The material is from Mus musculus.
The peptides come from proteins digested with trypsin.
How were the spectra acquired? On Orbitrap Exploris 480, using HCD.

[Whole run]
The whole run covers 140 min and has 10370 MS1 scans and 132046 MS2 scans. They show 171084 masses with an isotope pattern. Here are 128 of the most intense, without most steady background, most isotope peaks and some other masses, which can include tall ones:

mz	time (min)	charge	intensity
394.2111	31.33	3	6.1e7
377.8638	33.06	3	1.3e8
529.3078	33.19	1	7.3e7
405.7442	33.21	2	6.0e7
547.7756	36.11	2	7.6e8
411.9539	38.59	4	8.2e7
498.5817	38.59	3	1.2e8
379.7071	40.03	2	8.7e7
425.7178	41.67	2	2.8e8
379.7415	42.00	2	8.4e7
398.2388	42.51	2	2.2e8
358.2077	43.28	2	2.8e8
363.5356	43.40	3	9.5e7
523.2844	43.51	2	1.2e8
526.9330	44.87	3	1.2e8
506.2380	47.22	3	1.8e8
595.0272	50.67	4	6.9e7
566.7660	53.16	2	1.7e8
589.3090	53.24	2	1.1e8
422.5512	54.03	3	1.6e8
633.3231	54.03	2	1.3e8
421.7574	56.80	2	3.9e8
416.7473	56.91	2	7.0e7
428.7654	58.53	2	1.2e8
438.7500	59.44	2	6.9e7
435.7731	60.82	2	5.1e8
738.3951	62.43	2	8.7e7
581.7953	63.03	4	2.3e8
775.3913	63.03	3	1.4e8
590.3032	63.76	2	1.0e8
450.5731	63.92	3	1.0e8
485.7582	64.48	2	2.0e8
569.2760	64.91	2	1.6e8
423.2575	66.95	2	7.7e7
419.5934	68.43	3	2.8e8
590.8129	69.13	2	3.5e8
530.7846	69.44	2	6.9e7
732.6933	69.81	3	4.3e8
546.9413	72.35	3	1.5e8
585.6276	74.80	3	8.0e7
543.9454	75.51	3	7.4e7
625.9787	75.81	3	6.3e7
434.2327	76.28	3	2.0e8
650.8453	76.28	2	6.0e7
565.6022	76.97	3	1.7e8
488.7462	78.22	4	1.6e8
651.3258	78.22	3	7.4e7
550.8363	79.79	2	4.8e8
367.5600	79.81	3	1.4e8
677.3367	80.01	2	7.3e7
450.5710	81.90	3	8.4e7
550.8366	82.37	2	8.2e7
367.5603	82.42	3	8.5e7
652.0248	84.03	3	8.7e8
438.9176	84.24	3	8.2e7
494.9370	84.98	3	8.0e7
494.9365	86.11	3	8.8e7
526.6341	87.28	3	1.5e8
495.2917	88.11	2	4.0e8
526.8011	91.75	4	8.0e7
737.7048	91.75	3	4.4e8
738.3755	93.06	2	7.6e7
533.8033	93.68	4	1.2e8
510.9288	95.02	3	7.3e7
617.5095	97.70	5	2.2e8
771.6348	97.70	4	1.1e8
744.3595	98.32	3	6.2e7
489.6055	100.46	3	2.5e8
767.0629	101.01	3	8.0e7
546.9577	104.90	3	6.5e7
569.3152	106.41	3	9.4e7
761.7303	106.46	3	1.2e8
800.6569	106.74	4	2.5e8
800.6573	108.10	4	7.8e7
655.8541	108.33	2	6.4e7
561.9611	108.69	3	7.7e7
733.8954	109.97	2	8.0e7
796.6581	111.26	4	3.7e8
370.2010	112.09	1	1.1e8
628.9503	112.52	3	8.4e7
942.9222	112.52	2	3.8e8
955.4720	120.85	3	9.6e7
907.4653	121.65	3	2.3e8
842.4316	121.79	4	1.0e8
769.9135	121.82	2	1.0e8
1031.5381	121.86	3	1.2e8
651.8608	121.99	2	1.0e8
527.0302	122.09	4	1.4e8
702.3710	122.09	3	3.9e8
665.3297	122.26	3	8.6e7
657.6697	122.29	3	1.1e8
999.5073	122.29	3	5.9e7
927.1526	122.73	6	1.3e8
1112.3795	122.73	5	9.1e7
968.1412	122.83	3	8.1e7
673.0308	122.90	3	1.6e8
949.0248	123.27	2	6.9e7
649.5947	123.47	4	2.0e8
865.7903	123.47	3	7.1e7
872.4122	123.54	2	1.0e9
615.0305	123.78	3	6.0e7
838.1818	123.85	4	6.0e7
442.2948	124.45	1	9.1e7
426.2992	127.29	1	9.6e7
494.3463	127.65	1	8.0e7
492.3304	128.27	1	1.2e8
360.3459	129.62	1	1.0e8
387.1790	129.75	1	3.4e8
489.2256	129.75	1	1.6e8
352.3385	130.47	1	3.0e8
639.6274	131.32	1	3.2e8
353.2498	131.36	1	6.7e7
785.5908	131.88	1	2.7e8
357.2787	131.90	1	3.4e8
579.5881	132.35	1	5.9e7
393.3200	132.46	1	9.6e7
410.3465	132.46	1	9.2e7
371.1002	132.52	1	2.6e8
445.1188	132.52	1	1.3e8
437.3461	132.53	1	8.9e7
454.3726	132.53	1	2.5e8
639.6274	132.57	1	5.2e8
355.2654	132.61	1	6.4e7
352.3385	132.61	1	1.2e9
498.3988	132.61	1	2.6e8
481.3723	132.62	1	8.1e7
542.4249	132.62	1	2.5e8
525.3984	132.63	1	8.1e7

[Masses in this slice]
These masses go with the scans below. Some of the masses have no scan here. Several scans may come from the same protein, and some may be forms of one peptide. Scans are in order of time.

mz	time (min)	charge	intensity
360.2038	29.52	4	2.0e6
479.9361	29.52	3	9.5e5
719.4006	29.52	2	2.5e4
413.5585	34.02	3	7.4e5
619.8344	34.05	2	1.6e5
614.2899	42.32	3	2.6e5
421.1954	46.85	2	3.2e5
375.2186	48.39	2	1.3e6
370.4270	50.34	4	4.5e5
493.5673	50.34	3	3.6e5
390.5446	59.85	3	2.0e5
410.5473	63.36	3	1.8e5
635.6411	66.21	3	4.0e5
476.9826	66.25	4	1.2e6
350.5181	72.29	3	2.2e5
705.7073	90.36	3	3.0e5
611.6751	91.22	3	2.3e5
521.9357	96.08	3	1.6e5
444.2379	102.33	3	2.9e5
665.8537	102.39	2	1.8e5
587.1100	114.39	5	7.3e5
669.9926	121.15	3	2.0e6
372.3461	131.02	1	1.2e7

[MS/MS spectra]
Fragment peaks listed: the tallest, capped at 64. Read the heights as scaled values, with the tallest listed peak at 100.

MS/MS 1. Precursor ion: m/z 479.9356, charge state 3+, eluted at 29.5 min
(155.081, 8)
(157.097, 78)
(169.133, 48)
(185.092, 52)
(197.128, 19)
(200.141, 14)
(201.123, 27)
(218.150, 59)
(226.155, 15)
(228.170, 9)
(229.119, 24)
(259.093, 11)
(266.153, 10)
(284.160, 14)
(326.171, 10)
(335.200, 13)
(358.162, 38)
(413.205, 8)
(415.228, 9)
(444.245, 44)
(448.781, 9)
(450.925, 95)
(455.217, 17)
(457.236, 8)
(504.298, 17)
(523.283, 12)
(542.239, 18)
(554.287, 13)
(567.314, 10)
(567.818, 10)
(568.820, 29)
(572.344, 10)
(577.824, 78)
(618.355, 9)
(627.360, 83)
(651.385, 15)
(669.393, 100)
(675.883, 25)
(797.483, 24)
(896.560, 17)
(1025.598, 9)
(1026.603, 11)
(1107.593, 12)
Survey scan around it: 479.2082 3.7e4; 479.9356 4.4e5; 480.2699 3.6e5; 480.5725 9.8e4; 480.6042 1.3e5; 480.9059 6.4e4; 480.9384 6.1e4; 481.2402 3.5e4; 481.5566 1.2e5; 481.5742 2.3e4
Fragment ions:
157.097  a2
169.133  PV-CO internal
185.092  b2
197.128  PV internal
200.141  y2-H2O
201.123  y2-NH3
218.150  y2
226.155  KP internal
228.170  VK internal
229.119  VE internal
259.093  EE internal
266.153  b3-H2O
284.160  b3
326.171  PVE internal
335.200  y6++
358.162  VEE internal
413.205  b4
444.245  y4
448.781  y8++
450.925  y12+++
504.298  y9-H2O++
542.239  b5
568.820  y10-H2O++
572.344  y5
577.824  y10++
618.355  y11-H2O++
627.360  y11++
651.385  y6-H2O
669.393  y6
675.883  y12++
797.483  y7
896.560  y8
1025.598  y9
1026.603  y9 isotope
Call: SPVEEVKPKPEAK, 0.99
From: Neurofilament medium polypeptide (Nefm, P08553)

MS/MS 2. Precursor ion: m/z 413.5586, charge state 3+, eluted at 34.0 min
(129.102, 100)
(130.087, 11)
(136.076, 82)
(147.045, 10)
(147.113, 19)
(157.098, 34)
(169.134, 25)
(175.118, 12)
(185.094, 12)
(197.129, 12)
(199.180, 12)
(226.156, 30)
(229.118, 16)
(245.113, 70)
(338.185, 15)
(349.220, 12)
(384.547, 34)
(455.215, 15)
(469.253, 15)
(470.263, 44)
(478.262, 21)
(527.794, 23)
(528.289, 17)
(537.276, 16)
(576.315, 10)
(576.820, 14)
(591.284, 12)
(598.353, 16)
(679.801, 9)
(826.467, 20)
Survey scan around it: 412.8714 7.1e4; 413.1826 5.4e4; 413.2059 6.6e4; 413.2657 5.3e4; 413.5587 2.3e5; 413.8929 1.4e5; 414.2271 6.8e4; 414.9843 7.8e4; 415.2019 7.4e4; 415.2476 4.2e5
Against scan 1, the neutral mass is about 199.13 Da lighter. Recurring here: scan 1's b2. Moved by the same mass, divided by the ion's charge: that scan's y4 to 245.113 (y2 here), y6 to 470.263 (y4 here), y7 to 598.353 (y5 here), y8++ to 349.220 (y6++ here), y9 to 826.467 (y7 here).
Fragment ions:
157.098  a2
185.094  b2
245.113  y2
349.220  y6++
384.547  y10+++
455.215  PVEE internal
469.253  y8-H2O++
470.263  y4
478.262  y8++
527.794  y9++
576.315  y10++
576.820  y10++ isotope
598.353  y5
826.467  y7
Call: SPVEEVKPKPE, 0.99
From: Neurofilament medium polypeptide (Nefm, P08553)

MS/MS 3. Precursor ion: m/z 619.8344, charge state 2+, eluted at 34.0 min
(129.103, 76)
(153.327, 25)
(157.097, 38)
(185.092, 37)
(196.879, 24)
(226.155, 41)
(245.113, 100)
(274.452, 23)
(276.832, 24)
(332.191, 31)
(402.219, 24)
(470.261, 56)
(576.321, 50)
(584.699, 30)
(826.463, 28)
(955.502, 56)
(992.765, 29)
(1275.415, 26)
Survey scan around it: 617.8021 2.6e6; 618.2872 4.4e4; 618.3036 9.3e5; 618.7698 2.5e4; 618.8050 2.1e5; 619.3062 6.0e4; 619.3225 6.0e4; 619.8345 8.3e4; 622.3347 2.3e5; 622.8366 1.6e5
Same neutral mass as scan 2, at another charge and at about the same time. Recurring here: scan 2's b2, y2, y4, y7 and y10++.
Fragment ions:
157.097  a2
185.092  b2
226.155  KP internal
245.113  y2
470.261  y4
576.321  y10++
826.463  y7
955.502  y8
Call: SPVEEVKPKPE, 0.99
From: Neurofilament medium polypeptide (Nefm, P08553)

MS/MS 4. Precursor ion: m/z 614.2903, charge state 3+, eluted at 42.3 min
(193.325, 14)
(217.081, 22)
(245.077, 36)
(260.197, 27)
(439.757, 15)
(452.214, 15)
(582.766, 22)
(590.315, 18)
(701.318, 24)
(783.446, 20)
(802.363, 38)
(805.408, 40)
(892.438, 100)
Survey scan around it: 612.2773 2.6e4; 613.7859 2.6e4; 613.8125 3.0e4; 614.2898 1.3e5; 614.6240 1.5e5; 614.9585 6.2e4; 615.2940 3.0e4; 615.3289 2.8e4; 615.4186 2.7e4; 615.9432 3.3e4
Fragment ions:
217.081  a2
245.077  b2
260.197  y2
590.315  y5
701.318  b6
802.363  b7
805.408  y8
892.438  y9
Call: DEAKEQTFSGGTSQDIK, 0.90
From: Thyroid hormone receptor-associated protein 3 (Thrap3, Q569Z6)

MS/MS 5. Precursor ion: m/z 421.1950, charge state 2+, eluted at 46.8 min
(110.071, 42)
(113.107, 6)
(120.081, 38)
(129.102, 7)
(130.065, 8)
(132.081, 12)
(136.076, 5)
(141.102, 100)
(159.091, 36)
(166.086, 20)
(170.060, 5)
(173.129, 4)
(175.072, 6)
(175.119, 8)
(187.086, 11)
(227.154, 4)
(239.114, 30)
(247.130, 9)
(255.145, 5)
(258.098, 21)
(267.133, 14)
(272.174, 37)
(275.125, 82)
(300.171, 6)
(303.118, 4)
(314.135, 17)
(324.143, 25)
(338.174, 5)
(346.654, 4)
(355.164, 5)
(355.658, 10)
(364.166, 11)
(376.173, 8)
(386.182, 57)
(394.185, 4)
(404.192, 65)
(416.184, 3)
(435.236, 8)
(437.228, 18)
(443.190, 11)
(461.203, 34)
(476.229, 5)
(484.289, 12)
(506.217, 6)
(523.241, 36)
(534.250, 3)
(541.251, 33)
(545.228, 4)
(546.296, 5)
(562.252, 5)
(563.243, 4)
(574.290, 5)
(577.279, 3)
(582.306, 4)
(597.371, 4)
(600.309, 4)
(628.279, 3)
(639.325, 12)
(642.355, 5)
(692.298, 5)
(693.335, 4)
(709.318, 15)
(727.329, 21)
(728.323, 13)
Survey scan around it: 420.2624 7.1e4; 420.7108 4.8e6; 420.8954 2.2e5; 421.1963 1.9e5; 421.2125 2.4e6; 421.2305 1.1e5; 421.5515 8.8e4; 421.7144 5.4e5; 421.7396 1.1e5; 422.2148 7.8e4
Fragment ions:
120.081  imm. F
136.076  imm. Y
175.072  a2
175.119  y1
255.145  y2-NH3
272.174  y2
435.236  y3
582.306  y4
639.325  y5
Call: DSGFYPR, 0.90
From: Ribosomal protein S6 kinase (Rps6ka1, E9PWV3)

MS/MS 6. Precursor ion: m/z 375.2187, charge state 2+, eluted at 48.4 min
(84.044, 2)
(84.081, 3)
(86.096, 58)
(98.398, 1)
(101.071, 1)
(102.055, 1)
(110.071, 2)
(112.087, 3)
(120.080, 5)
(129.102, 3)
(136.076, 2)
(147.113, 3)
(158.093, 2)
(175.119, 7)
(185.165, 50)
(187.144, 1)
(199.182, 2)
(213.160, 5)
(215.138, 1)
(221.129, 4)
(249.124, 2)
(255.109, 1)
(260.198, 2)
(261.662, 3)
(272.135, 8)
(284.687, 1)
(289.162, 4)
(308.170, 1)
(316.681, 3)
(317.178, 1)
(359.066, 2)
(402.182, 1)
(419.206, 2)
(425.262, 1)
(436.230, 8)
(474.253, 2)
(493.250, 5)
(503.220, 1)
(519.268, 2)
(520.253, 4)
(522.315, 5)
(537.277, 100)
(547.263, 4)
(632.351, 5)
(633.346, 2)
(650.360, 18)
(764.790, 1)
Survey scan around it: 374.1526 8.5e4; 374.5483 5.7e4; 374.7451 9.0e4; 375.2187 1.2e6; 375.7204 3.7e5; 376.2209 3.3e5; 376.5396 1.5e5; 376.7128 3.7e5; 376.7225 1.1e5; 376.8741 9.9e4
Fragment ions:
86.096  imm. L/I
112.087  imm. R-NH3
120.080  imm. F
158.093  y1-NH3
175.119  y1
185.165  a2
213.160  b2
316.681  y6-H2O++
519.268  y5-H2O
520.253  y5-NH3
537.277  y5
632.351  y6-H2O
633.346  y6-NH3
650.360  y6
Call: VLFAGSR, 0.70
From: Semaphorin-4C (Sema4c, Q64151), if the peptide is right

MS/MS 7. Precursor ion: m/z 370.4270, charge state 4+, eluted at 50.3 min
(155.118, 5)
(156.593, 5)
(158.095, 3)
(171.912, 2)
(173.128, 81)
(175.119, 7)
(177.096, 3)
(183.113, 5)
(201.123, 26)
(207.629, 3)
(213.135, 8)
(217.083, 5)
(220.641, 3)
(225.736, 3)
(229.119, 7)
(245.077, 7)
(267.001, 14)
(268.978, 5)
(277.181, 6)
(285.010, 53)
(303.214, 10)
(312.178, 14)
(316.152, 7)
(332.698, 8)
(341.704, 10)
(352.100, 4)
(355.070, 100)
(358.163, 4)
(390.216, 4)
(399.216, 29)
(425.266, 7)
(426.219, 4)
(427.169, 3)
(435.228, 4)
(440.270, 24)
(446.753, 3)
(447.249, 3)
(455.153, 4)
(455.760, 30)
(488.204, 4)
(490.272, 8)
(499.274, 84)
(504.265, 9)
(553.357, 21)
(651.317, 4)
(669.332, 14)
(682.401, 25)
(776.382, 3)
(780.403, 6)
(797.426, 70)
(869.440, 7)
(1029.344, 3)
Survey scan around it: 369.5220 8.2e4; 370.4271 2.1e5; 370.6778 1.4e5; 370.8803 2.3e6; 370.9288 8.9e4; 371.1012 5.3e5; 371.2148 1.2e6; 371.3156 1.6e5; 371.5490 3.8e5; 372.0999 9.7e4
Fragment ions:
156.593  y2++
158.095  y1-NH3
175.119  y1
201.123  a2
213.135  y3++
229.119  b2
312.178  y2
316.152  b3
425.266  y3
651.317  y5-H2O
669.332  y5
Call: LDSDHLEEDIHR, 0.85
From: Neurofilament medium polypeptide (Nefm, P08553)

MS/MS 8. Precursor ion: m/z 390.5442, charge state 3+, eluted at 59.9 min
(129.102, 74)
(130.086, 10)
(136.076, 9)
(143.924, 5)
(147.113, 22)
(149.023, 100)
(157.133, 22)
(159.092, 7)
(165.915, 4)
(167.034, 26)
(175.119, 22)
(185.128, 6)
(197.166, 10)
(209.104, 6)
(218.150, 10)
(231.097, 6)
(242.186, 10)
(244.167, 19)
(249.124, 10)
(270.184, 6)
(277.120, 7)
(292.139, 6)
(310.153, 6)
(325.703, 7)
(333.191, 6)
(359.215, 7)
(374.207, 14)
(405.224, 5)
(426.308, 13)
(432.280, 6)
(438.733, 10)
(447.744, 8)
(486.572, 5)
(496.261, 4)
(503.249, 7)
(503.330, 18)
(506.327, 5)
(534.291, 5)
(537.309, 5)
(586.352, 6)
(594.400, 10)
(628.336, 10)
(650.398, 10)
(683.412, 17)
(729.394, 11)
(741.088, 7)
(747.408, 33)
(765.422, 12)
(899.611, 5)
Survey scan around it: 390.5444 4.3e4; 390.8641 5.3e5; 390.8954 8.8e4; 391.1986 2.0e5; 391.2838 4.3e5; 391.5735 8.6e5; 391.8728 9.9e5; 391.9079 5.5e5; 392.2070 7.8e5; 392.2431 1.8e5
Fragment ions:
129.102  y1-H2O
130.086  y1-NH3
147.113  y1
242.186  b2
310.153  y8+++
374.207  b7++
438.733  b8++
503.249  b9-H2O++
628.336  b6-H2O
729.394  b7-H2O
747.408  b7
Call: KLAEFGTEFK, 0.90
From: Bis(monoacylglycero)phosphate synthase CLN5 (Cln5, Q3UMW8)

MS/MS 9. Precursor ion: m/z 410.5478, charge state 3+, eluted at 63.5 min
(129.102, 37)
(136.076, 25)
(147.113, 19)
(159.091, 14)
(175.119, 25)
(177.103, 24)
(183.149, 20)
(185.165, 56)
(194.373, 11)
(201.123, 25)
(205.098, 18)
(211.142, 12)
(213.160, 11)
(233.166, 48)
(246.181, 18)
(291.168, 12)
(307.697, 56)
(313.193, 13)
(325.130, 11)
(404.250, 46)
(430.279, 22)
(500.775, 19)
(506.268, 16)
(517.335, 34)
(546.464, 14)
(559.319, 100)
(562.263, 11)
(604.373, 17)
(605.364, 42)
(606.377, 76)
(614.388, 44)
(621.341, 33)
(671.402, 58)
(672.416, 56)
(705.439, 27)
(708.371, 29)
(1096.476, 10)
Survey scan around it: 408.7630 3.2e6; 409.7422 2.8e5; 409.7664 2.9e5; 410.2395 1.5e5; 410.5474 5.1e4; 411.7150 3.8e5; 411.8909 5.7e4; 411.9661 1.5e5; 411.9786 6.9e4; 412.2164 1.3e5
Fragment ions: no ion series assigned
Call: not identified

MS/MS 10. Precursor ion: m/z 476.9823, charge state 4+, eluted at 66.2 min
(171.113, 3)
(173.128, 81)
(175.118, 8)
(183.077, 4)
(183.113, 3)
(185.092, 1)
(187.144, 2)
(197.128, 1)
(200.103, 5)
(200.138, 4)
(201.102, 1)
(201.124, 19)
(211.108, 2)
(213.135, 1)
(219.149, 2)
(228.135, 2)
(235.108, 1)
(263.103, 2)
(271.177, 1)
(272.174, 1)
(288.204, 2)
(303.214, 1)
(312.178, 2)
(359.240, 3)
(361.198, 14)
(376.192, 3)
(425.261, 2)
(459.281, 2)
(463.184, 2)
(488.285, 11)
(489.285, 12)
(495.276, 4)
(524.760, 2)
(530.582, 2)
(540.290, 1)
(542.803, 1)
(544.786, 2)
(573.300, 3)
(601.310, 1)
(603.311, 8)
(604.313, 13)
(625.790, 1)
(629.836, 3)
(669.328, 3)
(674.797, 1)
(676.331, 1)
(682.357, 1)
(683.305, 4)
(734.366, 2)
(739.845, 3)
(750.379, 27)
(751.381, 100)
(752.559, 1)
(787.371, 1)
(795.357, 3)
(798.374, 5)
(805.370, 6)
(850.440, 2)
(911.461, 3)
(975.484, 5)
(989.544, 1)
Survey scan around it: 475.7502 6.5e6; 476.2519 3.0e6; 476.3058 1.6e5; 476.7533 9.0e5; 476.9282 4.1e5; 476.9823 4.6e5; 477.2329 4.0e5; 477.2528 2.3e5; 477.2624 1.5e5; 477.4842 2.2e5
Against scan 7, the neutral mass is about 426.22 Da heavier. Recurring here: that scan's y1, y2, y3, y3++ and y5.
Fragment ions:
175.118  y1
183.077  b2-NH3
200.103  b2
213.135  y3++
271.177  a3
312.178  y2
425.261  y3
524.760  y8++
540.290  y4
625.790  y10++
669.328  y5
674.797  b12-NH3++
739.845  y12++
795.357  y13-NH3++
798.374  y6
911.461  y7
Call: AQVQLDSDHLEEDIHR, 0.90
From: Neurofilament medium polypeptide (Nefm, P08553)
Apparently also in the isolation window: TVFDEAIR/2 at m/z 475.75, with b2 201.124, y2 288.204, y3 359.240, y4 488.285, y5 603.311, y6 750.379

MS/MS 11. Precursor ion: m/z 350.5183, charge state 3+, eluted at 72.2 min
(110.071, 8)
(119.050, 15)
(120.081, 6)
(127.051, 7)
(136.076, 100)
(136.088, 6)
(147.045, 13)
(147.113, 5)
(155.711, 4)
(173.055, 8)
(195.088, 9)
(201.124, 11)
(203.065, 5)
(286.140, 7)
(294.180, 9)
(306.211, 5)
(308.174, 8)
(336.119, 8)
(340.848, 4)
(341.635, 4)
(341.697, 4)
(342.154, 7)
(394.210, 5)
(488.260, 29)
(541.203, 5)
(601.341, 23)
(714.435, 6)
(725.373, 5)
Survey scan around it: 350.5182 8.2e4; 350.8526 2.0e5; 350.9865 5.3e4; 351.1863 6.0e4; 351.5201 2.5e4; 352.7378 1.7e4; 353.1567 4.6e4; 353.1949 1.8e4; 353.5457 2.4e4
Fragment ions:
110.071  imm. H
120.081  imm. F
136.076  imm. Y
147.113  y1
173.055  GD internal
195.088  GH internal
286.140  GDL internal
294.180  y2
308.174  LGH internal
336.119  b3
342.154  GHF internal
488.260  y4
601.341  y5
714.435  y6
Call: YGDLLGHFK, 0.99
From: Bis(monoacylglycero)phosphate synthase CLN5 (Cln5, Q3UMW8)

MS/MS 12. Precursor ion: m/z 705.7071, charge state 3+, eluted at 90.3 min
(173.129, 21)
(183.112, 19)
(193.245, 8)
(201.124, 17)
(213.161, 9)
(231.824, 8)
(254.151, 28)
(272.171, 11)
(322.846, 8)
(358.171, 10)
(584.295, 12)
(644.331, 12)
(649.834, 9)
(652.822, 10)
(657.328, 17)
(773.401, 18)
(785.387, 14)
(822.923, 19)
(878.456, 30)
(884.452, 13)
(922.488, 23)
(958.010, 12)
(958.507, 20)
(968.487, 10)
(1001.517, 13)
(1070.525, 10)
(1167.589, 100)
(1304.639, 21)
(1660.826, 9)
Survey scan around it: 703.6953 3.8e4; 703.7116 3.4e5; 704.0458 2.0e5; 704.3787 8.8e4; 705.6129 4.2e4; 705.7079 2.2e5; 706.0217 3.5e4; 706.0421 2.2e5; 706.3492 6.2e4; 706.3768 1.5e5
Fragment ions:
173.129  a2
183.112  b2-H2O
201.124  b2
213.161  VL internal
254.151  b3-H2O
358.171  SAAQ internal
584.295  y10++
652.822  y11++
657.328  y6
773.401  y13++
785.387  y7
822.923  y14++
878.456  y15-NH3++
884.452  y8
922.488  y16++
958.010  y17++
958.507  y17++ isotope
1001.517  y18++
1070.525  y9
1167.589  y10
1304.639  y11
Call: LSAAQVLQHPWVQGQAPER, 0.98
From: MAP kinase-interacting serine/threonine-protein kinase 1 (Mknk1, O08605)

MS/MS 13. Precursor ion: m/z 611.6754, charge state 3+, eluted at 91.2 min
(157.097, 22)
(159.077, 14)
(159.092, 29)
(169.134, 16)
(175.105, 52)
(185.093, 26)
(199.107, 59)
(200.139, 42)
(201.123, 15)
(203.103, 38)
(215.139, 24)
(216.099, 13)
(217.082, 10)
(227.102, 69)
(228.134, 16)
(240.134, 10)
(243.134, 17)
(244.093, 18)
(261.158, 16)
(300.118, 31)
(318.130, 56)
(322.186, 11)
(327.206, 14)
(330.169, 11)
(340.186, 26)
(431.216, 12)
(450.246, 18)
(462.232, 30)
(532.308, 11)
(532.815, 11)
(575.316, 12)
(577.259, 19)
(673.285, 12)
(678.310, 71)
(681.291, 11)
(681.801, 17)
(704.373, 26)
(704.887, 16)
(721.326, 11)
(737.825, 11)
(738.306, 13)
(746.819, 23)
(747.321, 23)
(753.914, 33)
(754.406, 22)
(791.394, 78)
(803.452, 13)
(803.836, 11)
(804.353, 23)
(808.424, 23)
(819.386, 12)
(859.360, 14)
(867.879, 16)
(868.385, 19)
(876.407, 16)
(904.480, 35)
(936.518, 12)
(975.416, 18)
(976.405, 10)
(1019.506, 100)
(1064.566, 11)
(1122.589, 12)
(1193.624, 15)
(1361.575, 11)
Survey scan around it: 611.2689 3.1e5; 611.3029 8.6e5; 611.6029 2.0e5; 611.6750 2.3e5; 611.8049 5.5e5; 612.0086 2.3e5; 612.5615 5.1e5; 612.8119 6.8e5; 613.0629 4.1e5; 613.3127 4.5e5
Fragment ions:
200.139  a2
228.134  b2
327.206  b3
704.373  y11++
753.914  y12++
803.452  y13++
1064.566  y8
1193.624  y9
Call: NLVVTIEEKKEDFLR, 0.90
From: Guanylate-binding protein 7 (Gbp7, Q91Z40)

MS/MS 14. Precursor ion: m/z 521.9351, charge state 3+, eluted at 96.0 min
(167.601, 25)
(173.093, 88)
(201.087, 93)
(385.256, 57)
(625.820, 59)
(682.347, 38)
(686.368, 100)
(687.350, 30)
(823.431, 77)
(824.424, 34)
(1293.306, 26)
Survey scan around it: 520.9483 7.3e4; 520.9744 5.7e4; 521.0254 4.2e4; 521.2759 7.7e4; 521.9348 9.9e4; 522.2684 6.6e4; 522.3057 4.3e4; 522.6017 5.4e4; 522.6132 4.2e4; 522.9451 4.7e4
Fragment ions:
173.093  a2
201.087  b2
385.256  y3
625.820  y11++
682.347  y12++
686.368  y5
823.431  y6
Call: AELGEGALHWDLPR, 0.90
From: AP-4 complex subunit mu-1 (Ap4m1, Q9JKC7)

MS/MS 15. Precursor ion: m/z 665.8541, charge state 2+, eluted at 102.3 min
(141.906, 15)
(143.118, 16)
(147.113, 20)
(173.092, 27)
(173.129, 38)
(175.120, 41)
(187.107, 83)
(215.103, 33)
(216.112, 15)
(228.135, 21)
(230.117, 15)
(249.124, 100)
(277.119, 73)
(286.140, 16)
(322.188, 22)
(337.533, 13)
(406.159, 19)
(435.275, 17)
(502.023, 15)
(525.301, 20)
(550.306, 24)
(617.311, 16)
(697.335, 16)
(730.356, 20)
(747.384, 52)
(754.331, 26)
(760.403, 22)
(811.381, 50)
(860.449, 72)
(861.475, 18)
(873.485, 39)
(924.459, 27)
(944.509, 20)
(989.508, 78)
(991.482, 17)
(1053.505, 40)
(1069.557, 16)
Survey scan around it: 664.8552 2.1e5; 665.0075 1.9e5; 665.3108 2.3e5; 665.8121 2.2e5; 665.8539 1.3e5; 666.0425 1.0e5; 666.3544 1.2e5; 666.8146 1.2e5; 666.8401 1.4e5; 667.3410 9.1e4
Fragment ions:
147.113  y1
187.107  a2
215.103  b2
286.140  b3
760.403  y6
873.485  y7
Call: DVATALDFLHTK, 0.99
From: MAP kinase-interacting serine/threonine-protein kinase 1 (Mknk1, O08605)

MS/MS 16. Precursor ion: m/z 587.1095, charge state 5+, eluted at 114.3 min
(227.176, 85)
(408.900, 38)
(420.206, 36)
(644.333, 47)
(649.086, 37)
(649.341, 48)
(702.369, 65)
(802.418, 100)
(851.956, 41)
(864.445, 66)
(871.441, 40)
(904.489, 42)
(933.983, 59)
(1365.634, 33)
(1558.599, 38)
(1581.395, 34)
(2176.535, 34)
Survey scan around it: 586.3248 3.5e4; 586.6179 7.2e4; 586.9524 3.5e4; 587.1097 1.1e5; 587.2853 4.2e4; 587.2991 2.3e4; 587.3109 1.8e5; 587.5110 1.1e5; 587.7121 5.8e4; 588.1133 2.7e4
Fragment ions: no ion series assigned
Call: unknown

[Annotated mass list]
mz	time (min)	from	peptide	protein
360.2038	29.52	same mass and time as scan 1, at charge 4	SPVEEVKPKPEAK	Nefm
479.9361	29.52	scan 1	SPVEEVKPKPEAK	Nefm
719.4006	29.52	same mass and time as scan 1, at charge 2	SPVEEVKPKPEAK	Nefm
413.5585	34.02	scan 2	SPVEEVKPKPE	Nefm
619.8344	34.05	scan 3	SPVEEVKPKPE	Nefm
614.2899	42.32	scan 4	DEAKEQTFSGGTSQDIK	Thrap3
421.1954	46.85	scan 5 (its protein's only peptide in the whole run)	DSGFYPR	Rps6ka1 (rests on one peptide)
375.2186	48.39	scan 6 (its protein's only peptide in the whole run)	VLFAGSR (uncertain)	Sema4c, if the peptide is right (rests on one peptide)
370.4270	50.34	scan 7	LDSDHLEEDIHR	Nefm
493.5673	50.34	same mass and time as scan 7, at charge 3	LDSDHLEEDIHR	Nefm
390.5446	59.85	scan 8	KLAEFGTEFK	Cln5
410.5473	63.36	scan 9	not assigned	-
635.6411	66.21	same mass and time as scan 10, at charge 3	AQVQLDSDHLEEDIHR	Nefm
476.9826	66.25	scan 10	AQVQLDSDHLEEDIHR	Nefm
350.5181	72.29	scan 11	YGDLLGHFK	Cln5
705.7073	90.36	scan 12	LSAAQVLQHPWVQGQAPER	Mknk1
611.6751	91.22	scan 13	NLVVTIEEKKEDFLR	Gbp7
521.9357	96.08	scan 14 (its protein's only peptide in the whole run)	AELGEGALHWDLPR	Ap4m1 (rests on one peptide)
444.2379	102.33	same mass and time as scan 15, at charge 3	DVATALDFLHTK	Mknk1
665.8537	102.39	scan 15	DVATALDFLHTK	Mknk1
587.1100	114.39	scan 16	not assigned	-
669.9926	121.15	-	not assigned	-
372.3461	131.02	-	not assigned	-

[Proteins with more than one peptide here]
- Scans 1, 2, 3, 7 and 10: 4 peptides of Neurofilament medium polypeptide (Nefm, P08553). These scans cover residues 167-182 and 610-622 of its 848 residues.
- Scans 8 and 11: 2 peptides of Bis(monoacylglycero)phosphate synthase CLN5 (Cln5, Q3UMW8). These scans cover residues 89-97 and 224-233 of its 341 residues.
- Scans 12 and 15: 2 peptides of MAP kinase-interacting serine/threonine-protein kinase 1 (Mknk1, O08605). These scans cover residues 153-164 and 322-340 of its 427 residues.